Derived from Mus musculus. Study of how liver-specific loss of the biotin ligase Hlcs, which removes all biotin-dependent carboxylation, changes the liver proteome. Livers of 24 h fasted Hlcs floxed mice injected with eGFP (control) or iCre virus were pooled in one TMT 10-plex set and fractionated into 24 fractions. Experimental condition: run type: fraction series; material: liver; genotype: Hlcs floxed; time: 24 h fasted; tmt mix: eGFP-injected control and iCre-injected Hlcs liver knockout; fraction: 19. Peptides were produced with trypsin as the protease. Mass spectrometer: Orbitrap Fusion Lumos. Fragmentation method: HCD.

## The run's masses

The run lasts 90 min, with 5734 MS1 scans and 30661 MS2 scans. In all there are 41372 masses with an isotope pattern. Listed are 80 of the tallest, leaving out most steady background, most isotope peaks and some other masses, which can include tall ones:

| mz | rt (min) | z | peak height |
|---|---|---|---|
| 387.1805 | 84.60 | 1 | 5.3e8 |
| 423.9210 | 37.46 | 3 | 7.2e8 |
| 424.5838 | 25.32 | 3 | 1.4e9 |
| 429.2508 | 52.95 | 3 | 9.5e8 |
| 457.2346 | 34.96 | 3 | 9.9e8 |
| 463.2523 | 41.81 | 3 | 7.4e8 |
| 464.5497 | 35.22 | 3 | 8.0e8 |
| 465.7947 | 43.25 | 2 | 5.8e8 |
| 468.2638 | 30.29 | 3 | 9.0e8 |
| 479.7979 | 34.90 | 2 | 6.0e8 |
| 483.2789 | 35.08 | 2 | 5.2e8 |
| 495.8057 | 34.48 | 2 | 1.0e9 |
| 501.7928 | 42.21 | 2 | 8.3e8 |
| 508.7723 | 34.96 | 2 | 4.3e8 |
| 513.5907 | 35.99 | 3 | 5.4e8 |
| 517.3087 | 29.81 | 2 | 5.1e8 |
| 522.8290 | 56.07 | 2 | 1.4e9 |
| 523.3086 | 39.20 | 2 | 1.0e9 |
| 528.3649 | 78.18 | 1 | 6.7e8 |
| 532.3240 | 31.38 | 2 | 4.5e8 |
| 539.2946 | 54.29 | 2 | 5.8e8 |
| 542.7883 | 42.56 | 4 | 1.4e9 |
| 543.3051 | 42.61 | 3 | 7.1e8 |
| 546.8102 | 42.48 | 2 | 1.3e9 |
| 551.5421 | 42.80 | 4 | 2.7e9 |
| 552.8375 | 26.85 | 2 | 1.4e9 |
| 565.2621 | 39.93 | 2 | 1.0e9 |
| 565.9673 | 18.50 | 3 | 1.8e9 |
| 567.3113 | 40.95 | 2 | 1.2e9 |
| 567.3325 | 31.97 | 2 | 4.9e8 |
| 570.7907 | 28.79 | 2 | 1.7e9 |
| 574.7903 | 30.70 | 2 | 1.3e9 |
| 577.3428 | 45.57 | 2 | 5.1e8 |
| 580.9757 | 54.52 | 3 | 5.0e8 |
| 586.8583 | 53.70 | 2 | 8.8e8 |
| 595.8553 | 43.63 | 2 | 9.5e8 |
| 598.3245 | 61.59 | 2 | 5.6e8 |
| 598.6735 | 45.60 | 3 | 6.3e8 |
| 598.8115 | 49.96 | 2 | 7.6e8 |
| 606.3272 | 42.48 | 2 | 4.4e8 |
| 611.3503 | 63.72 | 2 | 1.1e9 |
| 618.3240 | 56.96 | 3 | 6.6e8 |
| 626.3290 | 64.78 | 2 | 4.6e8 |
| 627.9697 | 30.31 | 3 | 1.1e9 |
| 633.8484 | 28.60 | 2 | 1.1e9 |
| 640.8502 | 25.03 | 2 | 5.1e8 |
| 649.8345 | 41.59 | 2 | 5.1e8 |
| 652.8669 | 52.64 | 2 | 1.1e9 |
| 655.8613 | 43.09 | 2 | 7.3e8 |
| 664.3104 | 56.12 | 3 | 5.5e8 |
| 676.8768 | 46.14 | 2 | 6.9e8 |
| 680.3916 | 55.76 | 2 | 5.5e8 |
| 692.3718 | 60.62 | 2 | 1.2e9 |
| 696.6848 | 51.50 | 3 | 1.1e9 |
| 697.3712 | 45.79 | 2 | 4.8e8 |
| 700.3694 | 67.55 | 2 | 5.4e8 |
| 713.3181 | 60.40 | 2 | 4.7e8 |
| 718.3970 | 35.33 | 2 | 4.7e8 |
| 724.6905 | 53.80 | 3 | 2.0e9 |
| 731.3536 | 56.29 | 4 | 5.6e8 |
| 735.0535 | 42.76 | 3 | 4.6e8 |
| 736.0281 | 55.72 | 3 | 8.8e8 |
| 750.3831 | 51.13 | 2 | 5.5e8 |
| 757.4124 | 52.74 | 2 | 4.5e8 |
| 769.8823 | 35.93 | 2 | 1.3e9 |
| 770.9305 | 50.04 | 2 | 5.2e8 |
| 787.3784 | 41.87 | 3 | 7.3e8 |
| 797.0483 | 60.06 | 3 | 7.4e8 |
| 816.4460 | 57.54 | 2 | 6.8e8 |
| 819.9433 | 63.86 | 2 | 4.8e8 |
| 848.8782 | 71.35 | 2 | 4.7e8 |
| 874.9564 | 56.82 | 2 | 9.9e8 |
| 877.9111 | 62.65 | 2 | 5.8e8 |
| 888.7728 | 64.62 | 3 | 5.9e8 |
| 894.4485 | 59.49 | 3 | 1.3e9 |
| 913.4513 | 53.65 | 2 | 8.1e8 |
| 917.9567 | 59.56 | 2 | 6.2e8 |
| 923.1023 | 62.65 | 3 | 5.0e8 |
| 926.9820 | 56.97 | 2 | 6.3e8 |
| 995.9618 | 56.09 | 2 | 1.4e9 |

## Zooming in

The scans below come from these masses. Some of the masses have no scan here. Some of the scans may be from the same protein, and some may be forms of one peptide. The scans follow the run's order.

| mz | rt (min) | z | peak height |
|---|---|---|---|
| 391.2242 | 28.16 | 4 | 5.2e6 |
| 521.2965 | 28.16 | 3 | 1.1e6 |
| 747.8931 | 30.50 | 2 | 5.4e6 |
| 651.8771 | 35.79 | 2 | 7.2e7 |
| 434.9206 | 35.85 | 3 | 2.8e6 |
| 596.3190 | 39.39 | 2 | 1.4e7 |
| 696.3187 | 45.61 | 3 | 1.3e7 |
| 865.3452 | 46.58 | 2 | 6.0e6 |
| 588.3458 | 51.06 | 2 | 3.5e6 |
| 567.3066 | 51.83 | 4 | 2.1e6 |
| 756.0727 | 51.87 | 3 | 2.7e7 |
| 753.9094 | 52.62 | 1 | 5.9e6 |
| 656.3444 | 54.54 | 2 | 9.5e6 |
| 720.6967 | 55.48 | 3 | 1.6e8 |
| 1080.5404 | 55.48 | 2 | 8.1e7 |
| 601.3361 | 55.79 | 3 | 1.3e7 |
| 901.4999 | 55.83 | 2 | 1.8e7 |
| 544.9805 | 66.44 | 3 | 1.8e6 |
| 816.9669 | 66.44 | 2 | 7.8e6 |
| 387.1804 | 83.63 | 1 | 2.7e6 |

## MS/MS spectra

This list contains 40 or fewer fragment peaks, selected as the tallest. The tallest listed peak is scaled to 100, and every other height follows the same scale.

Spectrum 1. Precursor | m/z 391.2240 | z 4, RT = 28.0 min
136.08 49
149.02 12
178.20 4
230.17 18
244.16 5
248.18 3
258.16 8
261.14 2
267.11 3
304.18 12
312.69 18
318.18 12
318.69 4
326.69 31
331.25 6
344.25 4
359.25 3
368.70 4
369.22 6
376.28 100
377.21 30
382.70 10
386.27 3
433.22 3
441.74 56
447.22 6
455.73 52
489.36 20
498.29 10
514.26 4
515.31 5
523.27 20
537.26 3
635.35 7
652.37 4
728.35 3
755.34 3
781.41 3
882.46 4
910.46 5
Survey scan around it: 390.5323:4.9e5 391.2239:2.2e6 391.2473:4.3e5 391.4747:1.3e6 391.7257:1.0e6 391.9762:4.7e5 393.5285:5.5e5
Candidate: [TMT6plex]-REHEEYLK[TMT6plex]
Chance of being right: 99%
Alternatives: none found
Source protein: DDRGK domain-containing protein 1 (Ddrgk1, Q80WW9)
Peak identities: y1 (376.28), y2 (489.36), b1 (386.27), b2 (515.31), b2^2 (258.16), b3 (652.37), b3^2 (326.69), b4 (781.41), b4^3 (261.14), b5 (910.46), b5^2 (455.73), b6^2 (537.26), y1-17 (359.25), b2-17 (498.29), b3-17 (635.35), b3-17^2 (318.18), b4-17^2 (382.70), b5-17^2 (447.22), a5 (882.46), EH internal (267.11), imm(Y) (136.08), intact tag (230.17)

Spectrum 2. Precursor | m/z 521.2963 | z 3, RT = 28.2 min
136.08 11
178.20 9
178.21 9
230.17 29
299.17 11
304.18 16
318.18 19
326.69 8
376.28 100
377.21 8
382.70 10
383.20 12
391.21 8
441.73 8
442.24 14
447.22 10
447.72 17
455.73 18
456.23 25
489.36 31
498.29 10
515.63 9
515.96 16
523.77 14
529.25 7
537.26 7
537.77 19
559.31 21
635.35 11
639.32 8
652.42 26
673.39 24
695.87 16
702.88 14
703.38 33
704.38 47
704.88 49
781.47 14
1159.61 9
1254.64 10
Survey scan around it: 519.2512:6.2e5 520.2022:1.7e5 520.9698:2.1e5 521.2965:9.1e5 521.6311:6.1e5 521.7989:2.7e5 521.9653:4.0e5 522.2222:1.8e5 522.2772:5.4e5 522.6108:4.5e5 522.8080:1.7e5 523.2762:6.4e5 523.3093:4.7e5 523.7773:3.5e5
The same neutral mass as scan 1, at another charge and at about the same time. Shared peaks include scan 1's b3^2, b5^2, b6^2, y1 and y2.
Candidate: [TMT6plex]-REHEEYLK[TMT6plex]
Chance of being right: 99%
Alternatives: none found
Source protein: DDRGK domain-containing protein 1 (Ddrgk1, Q80WW9)
Peak identities: y1 (376.28), y2 (489.36), y3 (652.42), y4 (781.47), b3^2 (326.69), b4^2 (391.21), b5^2 (455.73), b6^2 (537.26), b2-17 (498.29), b3-17 (635.35), b3-17^2 (318.18), b4-17^2 (382.70), b5-17^2 (447.22), imm(Y) (136.08), intact tag (230.17)

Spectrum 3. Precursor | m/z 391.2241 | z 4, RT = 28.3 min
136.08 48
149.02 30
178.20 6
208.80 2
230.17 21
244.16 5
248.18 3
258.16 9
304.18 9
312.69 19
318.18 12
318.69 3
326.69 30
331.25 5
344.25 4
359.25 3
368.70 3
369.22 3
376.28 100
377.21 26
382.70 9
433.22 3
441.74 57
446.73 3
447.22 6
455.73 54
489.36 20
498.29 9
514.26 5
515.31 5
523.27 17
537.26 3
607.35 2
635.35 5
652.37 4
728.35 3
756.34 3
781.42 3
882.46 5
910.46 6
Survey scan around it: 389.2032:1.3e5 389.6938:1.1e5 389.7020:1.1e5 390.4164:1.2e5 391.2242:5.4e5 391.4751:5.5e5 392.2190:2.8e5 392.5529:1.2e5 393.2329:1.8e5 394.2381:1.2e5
The same neutral mass as scan 2, in a different charge state and at about the same time. Shared peaks include that scan's b3^2, b5^2, b6^2, y1 and y2.
Candidate: [TMT6plex]-REHEEYLK[TMT6plex]
Chance of being right: 99%
Alternatives: none found
Source protein: DDRGK domain-containing protein 1 (Ddrgk1, Q80WW9)
Peak identities: y1 (376.28), y2 (489.36), b2 (515.31), b2^2 (258.16), b3 (652.37), b3^2 (326.69), b4 (781.42), b5 (910.46), b5^2 (455.73), b6^2 (537.26), y1-17 (359.25), b2-17 (498.29), b3-17 (635.35), b3-17^2 (318.18), b4-17^2 (382.70), b5-18^2 (446.73), b5-17^2 (447.22), a5 (882.46), imm(Y) (136.08), intact tag (230.17)

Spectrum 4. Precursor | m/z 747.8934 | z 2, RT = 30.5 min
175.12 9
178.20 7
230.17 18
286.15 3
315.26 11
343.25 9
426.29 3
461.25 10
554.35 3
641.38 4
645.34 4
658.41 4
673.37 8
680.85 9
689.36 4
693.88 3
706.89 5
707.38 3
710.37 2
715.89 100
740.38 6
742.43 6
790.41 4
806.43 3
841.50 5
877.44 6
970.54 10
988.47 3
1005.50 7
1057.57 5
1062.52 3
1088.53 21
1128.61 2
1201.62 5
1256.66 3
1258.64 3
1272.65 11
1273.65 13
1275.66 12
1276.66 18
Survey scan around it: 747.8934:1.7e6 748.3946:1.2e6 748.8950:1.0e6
Candidate: [TMT6plex]-LM[Oxidation]QSTVESAQR
Chance of being right: 99%
Alternatives: none found
Source protein: C-1-tetrahydrofolate synthase, cytoplasmic (Mthfd1, Q922D8)
Peak identities: y1 (175.12), y4 (461.25), y6 (689.36), y7 (790.41), y8 (877.44), y9 (1005.50), b1 (343.25), b5 (806.43), y2-17 (286.15), y9-17 (988.47), y10-64 (1088.53), b2-64 (426.29), b3-64 (554.35), b4-64 (641.38), b5-64 (742.43), b6-64 (841.50), b7-64 (970.54), b8-64 (1057.57), b9-64 (1128.61), a1 (315.26), parent-64^2 (715.89), intact tag (230.17)

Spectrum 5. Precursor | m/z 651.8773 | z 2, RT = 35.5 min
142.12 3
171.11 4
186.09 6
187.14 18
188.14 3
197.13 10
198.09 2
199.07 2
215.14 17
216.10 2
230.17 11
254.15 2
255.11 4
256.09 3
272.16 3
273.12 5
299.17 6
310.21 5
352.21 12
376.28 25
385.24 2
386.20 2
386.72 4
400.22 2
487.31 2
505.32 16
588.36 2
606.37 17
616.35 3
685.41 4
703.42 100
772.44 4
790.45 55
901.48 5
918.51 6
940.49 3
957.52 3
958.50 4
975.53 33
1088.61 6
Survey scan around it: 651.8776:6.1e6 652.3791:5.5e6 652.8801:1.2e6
Candidate: ITIGQSPTEK[TMT6plex]
Chance of being right: 99%
Alternatives: none found
Source protein: C-1-tetrahydrofolate synthase, cytoplasmic (Mthfd1, Q922D8)
Peak identities: y1 (376.28), y2 (505.32), y3 (606.37), y4 (703.42), y5 (790.45), y6 (918.51), y7 (975.53), y8 (1088.61), b2 (215.14), b4 (385.24), y2-18 (487.31), y3-18 (588.36), y4-18 (685.41), y5-18 (772.44), y5-18^2 (386.72), y6-17 (901.48), y7-18 (957.52), y7-17 (958.50), b2-18 (197.13), b3-18 (310.21), a2 (187.14), IG internal (171.11), GQ internal (186.09), QS-18 internal (198.09), QS internal (216.10), TIG-18 internal (254.15), GQS-18 internal (255.11), TIG internal (272.16), GQS internal (273.12), IGQ internal (299.17), IGQS internal (386.20), TIGQ internal (400.22), intact tag (230.17)

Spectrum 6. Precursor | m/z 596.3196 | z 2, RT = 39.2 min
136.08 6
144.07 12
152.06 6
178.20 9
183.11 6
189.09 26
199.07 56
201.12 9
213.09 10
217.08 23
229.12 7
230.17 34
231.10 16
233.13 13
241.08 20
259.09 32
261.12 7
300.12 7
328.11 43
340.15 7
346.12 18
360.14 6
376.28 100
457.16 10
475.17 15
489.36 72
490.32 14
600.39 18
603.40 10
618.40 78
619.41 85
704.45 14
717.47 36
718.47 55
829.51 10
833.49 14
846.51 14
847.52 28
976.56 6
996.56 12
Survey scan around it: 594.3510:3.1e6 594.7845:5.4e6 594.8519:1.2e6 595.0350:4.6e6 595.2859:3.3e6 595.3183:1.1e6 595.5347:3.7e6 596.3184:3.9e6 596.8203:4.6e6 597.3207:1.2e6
Candidate: DTEEVELK[TMT6plex]
Chance of being right: 99%
Alternatives: none found
Source protein: Translocation protein SEC63 homolog (Sec63, Q8VHE0)
Peak identities: y1 (376.28), y2 (489.36), y3 (618.40), y4 (717.47), y5 (846.51), b2 (217.08), b3 (346.12), b4 (475.17), y3-18 (600.39), b2-18 (199.07), b3-18 (328.11), b4-18 (457.16), a2 (189.09), EV-28 internal (201.12), TE-18 internal (213.09), EV internal (229.12), TE internal (231.10), EE-18 internal (241.08), EE internal (259.09), TEE internal (360.14), intact tag (230.17)

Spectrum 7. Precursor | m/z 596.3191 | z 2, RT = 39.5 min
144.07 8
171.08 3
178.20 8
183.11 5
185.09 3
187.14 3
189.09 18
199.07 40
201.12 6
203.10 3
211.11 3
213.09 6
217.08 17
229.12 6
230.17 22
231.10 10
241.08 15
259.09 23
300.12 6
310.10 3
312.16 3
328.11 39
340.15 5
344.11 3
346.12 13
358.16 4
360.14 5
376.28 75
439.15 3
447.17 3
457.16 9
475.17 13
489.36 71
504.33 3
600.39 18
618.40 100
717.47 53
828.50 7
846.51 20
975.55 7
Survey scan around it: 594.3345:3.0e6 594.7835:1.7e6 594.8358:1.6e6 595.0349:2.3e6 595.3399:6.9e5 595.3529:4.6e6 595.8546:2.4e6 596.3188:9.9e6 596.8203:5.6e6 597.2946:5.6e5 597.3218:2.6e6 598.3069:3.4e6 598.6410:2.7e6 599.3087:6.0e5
The same precursor as scan 6 and at about the same time. Recurring here: scan 6's b2, b3, b4, y1, y2, y3, y4 and y5.
Candidate: DTEEVELK[TMT6plex]
Chance of being right: 99%
Alternatives: none found
Source protein: Translocation protein SEC63 homolog (Sec63, Q8VHE0)
Peak identities: y1 (376.28), y2 (489.36), y3 (618.40), y4 (717.47), y5 (846.51), y6 (975.55), b2 (217.08), b3 (346.12), b4 (475.17), y3-18 (600.39), y5-18 (828.50), b2-18 (199.07), b3-18 (328.11), b4-18 (457.16), a2 (189.09), a4 (447.17), EV-28 internal (201.12), TE-28 internal (203.10), EV-18 internal (211.11), TE-18 internal (213.09), EV internal (229.12), TE internal (231.10), EE-18 internal (241.08), EE internal (259.09), EEV-18 internal (340.15), EEV internal (358.16), TEE internal (360.14), intact tag (230.17)

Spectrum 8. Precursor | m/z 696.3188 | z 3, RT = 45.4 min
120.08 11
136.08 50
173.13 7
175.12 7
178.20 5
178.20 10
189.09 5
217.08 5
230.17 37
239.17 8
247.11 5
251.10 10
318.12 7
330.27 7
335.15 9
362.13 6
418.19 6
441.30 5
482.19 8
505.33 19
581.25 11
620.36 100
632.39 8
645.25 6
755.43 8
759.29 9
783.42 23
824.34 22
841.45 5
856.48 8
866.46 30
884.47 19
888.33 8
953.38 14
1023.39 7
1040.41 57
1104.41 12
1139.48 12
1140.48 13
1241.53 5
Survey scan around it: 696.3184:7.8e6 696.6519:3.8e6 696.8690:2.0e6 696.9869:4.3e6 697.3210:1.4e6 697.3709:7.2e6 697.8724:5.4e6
Candidate: K[TMT6plex]FDYTVSEENYM[Oxidation]C[Carbamidomethyl]R
Chance of being right: 99%
Alternatives: none found
Source protein: Glucosamine 6-phosphate N-acetyltransferase (Gnpnat1, Q9JK38)
Peak identities: y1 (175.12), y2 (335.15), y3 (482.19), y4 (645.25), y5 (759.29), y6 (888.33), y8 (1104.41), b2 (505.33), b3 (620.36), b4 (783.42), b5 (884.47), y2-17 (318.12), y3-64 (418.19), y4-64 (581.25), y6-64 (824.34), y7-64 (953.38), y8-64 (1040.41), y9-64 (1139.48), b5-18 (866.46), a1 (330.27), a4 (755.43), a5 (856.48), SE-28 internal (189.09), SE internal (217.08), imm(F) (120.08), imm(Y) (136.08), intact tag (230.17), y9-64+i (1140.48)

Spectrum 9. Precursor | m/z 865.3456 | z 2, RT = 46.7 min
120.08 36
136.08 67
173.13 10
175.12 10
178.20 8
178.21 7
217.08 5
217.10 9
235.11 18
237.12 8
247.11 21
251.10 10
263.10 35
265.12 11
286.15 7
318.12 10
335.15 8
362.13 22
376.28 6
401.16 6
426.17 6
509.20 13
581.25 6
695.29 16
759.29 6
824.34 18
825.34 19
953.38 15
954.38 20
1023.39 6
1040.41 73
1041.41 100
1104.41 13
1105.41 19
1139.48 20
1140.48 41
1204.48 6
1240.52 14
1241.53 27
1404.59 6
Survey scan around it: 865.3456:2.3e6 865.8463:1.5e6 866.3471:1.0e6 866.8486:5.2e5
Compared with scan 8, this peptide measures about 357.26 Da lighter. The peaks in common include that scan's y1, y2, y5 and y8. Moved by the same mass: scan 8's b3 to 263.10 (b2 here), b4 to 426.17 (b3 here).
Candidate: FDYTVSEENYM[Oxidation]C[Carbamidomethyl]R
Chance of being right: 99%
Alternatives: none found
Source protein: Glucosamine 6-phosphate N-acetyltransferase (Gnpnat1, Q9JK38)
Peak identities: y1 (175.12), y2 (335.15), y5 (759.29), y8 (1104.41), b2 (263.10), b3 (426.17), y2-17 (318.12), y4-64 (581.25), y5-64 (695.29), y6-64 (824.34), y7-64 (953.38), y8-64 (1040.41), y9-64 (1139.48), y10-64 (1240.52), b4-18 (509.20), a2 (235.11), imm(F) (120.08), imm(Y) (136.08), y6-64+i (825.34)

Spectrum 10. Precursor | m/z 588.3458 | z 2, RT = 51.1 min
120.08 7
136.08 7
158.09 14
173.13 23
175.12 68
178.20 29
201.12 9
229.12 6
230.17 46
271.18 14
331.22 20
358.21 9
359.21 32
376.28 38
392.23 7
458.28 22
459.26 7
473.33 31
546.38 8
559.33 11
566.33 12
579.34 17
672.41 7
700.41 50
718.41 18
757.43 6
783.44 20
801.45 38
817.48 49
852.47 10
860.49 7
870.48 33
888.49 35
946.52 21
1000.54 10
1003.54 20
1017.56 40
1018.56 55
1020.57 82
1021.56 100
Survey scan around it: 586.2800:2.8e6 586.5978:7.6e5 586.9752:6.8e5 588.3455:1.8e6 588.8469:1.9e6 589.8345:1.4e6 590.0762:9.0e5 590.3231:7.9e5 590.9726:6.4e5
Candidate: [TMT6plex]-EVEITSLR
Chance of being right: 99%
Alternatives: none found
Source protein: GRIP and coiled-coil domain-containing protein 1 (Gcc1, Q9D4H2)
Peak identities: y1 (175.12), y6 (718.41), y7 (817.48), b1 (359.21), b2 (458.28), b4 (700.41), b5 (801.45), b6 (888.49), y1-17 (158.09), y2-17 (271.18), y3-17 (358.21), y4-17 (459.26), b5-18 (783.44), b6-18 (870.48), a1 (331.22), a3 (559.33), a4 (672.41), a6 (860.49), parent-18^2 (579.34), SL-28 internal (173.13), SL internal (201.12), VE internal (229.12), intact tag (230.17)

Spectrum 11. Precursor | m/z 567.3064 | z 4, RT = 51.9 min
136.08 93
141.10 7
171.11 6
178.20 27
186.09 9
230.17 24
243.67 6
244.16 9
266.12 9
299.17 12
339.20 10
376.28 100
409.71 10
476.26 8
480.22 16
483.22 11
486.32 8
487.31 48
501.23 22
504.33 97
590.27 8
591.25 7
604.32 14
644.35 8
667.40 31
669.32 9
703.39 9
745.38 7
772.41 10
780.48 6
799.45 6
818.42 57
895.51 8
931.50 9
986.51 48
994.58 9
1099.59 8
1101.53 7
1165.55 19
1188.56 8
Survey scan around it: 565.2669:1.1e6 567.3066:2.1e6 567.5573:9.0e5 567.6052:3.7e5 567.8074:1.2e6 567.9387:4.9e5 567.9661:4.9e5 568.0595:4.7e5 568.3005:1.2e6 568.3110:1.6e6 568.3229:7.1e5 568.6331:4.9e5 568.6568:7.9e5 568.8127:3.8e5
Candidate: LGQSDPAPLQHQVDIYQK[TMT6plex]
Chance of being right: 99%
Alternatives: none found
Source protein: Transketolase (Tkt, P40142)
Peak identities: y1 (376.28), y2 (504.33), y3 (667.40), y4 (780.48), y5 (895.51), y6 (994.58), y11^2 (799.45), b2 (171.11), b3 (299.17), b5 (501.23), b7 (669.32), y2-18 (486.32), y2-17 (487.31), y2-17^2 (244.16), b5-18 (483.22), GQ internal (186.09), QH internal (266.12), PLQ internal (339.20), PLQH internal (476.26), HQVD internal (480.22), PLQHQ internal (604.32), PAPLQH internal (644.35), PLQHQV internal (703.39), imm(Y) (136.08), intact tag (230.17)

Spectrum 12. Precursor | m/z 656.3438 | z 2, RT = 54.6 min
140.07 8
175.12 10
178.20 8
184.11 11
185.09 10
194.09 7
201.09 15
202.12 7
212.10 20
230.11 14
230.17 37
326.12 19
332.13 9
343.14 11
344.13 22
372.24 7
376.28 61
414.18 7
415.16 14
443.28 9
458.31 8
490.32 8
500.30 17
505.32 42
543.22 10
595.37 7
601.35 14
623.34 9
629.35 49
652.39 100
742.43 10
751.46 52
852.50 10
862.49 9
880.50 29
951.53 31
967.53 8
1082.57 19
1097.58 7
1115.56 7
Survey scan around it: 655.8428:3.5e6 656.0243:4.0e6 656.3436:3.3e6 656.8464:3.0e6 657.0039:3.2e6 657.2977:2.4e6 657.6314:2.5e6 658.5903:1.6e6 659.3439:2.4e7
Candidate: QTMAEVFEK[TMT6plex]
Chance of being right: 99%
Alternatives: none found
Source protein: Translocation protein SEC63 homolog (Sec63, Q8VHE0)
Peak identities: y1 (376.28), y2 (505.32), y3 (652.39), y4 (751.46), y5 (880.50), y6 (951.53), y7 (1082.57), b2 (230.11), y5-18 (862.49), b2-18 (212.10), b3-18 (343.14), b3-17 (344.13), b4-18 (414.18), b4-17 (415.16), b5-18 (543.22), a2 (202.12), AE internal (201.09), MAE internal (332.13), intact tag (230.17)

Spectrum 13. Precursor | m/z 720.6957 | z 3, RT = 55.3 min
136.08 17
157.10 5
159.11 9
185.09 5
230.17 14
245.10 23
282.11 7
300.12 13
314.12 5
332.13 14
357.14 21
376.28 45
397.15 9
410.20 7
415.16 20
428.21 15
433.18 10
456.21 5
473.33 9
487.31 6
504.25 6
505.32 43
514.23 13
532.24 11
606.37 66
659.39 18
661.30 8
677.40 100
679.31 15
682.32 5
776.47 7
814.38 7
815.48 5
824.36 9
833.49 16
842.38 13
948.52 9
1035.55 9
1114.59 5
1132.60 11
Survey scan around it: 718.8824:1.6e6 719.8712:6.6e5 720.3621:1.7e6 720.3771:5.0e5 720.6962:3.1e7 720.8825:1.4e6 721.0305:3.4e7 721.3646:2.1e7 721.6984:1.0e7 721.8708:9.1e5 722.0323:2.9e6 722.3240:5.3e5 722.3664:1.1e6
Candidate: SVPM[Oxidation]STVFYPSDGVATEK[TMT6plex]
Chance of being right: 95%
Alternatives: none found
Source protein: Transketolase (Tkt, P40142)
Peak identities: y1 (376.28), y2 (505.32), y3 (606.37), y4 (677.40), y5 (776.47), y6 (833.49), y7 (948.52), y8 (1035.55), y9 (1132.60), y2-18 (487.31), y4-18 (659.39), y6-18 (815.48), y9-18 (1114.59), a2 (159.11), GV internal (157.10), PS internal (185.09), PM[Oxidation] internal (245.10), PSD-18 internal (282.11), PSD internal (300.12), PM[Oxidation]S-18 internal (314.12), PM[Oxidation]S internal (332.13), PSDG internal (357.14), PM[Oxidation]ST internal (433.18), PSDGV internal (456.21), PM[Oxidation]STV internal (532.24), PM[Oxidation]STVF internal (679.31), imm(Y) (136.08), intact tag (230.17)

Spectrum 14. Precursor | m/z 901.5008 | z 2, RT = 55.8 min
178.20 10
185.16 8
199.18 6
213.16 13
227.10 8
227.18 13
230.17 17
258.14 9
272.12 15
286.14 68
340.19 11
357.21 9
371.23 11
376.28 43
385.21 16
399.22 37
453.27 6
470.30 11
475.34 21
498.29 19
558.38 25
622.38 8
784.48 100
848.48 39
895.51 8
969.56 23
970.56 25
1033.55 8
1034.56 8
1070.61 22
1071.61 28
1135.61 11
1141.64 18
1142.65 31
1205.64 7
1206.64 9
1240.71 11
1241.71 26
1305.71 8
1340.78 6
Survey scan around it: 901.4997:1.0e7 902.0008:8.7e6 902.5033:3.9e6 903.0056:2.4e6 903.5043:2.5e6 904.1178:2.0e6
Candidate: GDILVVATGQPEM[Oxidation]VK[TMT6plex]
Chance of being right: 99%
Alternatives: none found
Source protein: C-1-tetrahydrofolate synthase, cytoplasmic (Mthfd1, Q922D8)
Peak identities: y1 (376.28), y2 (475.34), y3 (622.38), y5 (848.48), y7 (1033.55), y9 (1205.64), b3 (286.14), b4 (399.22), b5 (498.29), y3-64 (558.38), y5-64 (784.48), y7-64 (969.56), y8-64 (1070.61), y9-64 (1141.64), y10-64 (1240.71), b11-17 (1034.56), a3 (258.14), a4 (371.23), a5 (470.30), intact tag (230.17), y7-64+i (970.56), y8-64+i (1071.61), y9+i (1206.64)

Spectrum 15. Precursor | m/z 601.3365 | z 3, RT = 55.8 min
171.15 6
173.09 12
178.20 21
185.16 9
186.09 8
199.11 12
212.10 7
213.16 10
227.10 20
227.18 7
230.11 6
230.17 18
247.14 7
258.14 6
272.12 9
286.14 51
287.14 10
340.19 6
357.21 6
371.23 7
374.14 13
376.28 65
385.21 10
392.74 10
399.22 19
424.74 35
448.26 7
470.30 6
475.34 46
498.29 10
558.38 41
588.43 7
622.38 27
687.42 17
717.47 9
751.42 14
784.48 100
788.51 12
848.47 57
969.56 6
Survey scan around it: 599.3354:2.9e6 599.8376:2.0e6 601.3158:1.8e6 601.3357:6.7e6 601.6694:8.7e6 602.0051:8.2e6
Same neutral mass as scan 14, at another charge and at about the same time. The peaks in common include that scan's b3, b4, b5, y1, y2, y3 and y5.
Candidate: GDILVVATGQPEM[Oxidation]VK[TMT6plex]
Chance of being right: 99%
Alternatives: none found
Source protein: C-1-tetrahydrofolate synthase, cytoplasmic (Mthfd1, Q922D8)
Peak identities: y1 (376.28), y2 (475.34), y3 (622.38), y4 (751.42), y5 (848.47), y5^2 (424.74), b3 (286.14), b4 (399.22), b5 (498.29), y3-64 (558.38), y4-64 (687.42), y5-64 (784.48), y5-64^2 (392.74), y7-64 (969.56), a3 (258.14), a4 (371.23), a5 (470.30), AT internal (173.09), LV-28 internal (185.16), GQ internal (186.09), PE-28 internal (199.11), ATG-18 internal (212.10), LV internal (213.16), PE internal (227.10), IL internal (227.18), ATG internal (230.11), TGQ internal (287.14), PEM[Oxidation] internal (374.14), intact tag (230.17)

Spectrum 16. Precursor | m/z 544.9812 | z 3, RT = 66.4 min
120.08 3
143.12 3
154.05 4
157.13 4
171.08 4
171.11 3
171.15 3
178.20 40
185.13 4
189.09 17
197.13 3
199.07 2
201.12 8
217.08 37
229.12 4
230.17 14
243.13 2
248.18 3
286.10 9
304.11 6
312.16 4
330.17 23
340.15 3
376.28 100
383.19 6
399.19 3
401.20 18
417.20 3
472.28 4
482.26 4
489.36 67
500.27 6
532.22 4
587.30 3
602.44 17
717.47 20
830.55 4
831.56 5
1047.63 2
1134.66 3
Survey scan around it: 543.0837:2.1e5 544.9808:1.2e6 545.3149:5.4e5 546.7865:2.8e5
Candidate: SELAVSSELDLLK[TMT6plex]
Chance of being right: 99%
Alternatives: none found
Source protein: Galectin-3-binding protein (Lgals3bp, Q07797)
Peak identities: y1 (376.28), y2 (489.36), y3 (602.44), y4 (717.47), y5 (830.55), b2 (217.08), b3 (330.17), b4 (401.20), b5 (500.27), b6 (587.30), b2-18 (199.07), b3-18 (312.16), b4-18 (383.19), b5-18 (482.26), a2 (189.09), a5 (472.28), AV-28 internal (143.12), LA-28 internal (157.13), AV internal (171.11), LA internal (185.13), LD-28 internal (201.12), LD internal (229.12), EL internal (243.13), SSE-18 internal (286.10), SSE internal (304.11), SSEL internal (417.20), intact tag (230.17)

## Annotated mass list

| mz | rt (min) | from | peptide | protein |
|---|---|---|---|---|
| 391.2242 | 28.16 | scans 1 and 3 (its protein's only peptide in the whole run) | [TMT6plex]-REHEEYLK[TMT6plex] | Ddrgk1 (rests on one peptide) |
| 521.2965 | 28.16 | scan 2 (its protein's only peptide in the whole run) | [TMT6plex]-REHEEYLK[TMT6plex] | Ddrgk1 (rests on one peptide) |
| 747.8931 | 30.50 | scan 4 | [TMT6plex]-LM[Oxidation]QSTVESAQR | Mthfd1 |
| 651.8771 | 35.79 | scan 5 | ITIGQSPTEK[TMT6plex] | Mthfd1 |
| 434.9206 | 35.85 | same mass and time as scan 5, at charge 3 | ITIGQSPTEK[TMT6plex] | Mthfd1 |
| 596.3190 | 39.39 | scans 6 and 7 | DTEEVELK[TMT6plex] | Sec63 |
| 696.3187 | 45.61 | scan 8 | K[TMT6plex]FDYTVSEENYM[Oxidation]C[Carbamidomethyl]R | Gnpnat1 |
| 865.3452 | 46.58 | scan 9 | FDYTVSEENYM[Oxidation]C[Carbamidomethyl]R | Gnpnat1 |
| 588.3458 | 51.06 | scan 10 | [TMT6plex]-EVEITSLR | Gcc1 |
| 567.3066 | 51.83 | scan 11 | LGQSDPAPLQHQVDIYQK[TMT6plex] | Tkt |
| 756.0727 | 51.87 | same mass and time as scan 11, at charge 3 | LGQSDPAPLQHQVDIYQK[TMT6plex] | Tkt |
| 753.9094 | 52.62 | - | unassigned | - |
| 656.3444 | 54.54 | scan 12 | QTMAEVFEK[TMT6plex] | Sec63 |
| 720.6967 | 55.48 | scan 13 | SVPM[Oxidation]STVFYPSDGVATEK[TMT6plex] | Tkt |
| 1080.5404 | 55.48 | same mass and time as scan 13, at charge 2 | SVPM[Oxidation]STVFYPSDGVATEK[TMT6plex] | Tkt |
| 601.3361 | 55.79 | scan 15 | GDILVVATGQPEM[Oxidation]VK[TMT6plex] | Mthfd1 |
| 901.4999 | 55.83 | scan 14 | GDILVVATGQPEM[Oxidation]VK[TMT6plex] | Mthfd1 |
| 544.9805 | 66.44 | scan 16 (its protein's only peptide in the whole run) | SELAVSSELDLLK[TMT6plex] | Lgals3bp (rests on one peptide) |
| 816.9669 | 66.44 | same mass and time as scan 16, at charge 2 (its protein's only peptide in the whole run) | SELAVSSELDLLK[TMT6plex] | Lgals3bp (rests on one peptide) |
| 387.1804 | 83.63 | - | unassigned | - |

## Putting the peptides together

- Scans 4, 5, 14 and 15: 3 peptides of C-1-tetrahydrofolate synthase, cytoplasmic (Mthfd1, Q922D8). These scans cover residues 209-223, 283-293 and 544-553 of its 935 residues.
- Scans 6, 7 and 12: 2 peptides of Translocation protein SEC63 homolog (Sec63, Q8VHE0). These scans cover residues 477-485 and 675-682 of its 760 residues.
- Scans 8 and 9: 2 peptides of Glucosamine 6-phosphate N-acetyltransferase (Gnpnat1, Q9JK38). These scans cover residues 167-180 of its 184 residues.
- Scans 11 and 13: 2 peptides of Transketolase (Tkt, P40142). These scans cover residues 187-204 and 439-456 of its 623 residues.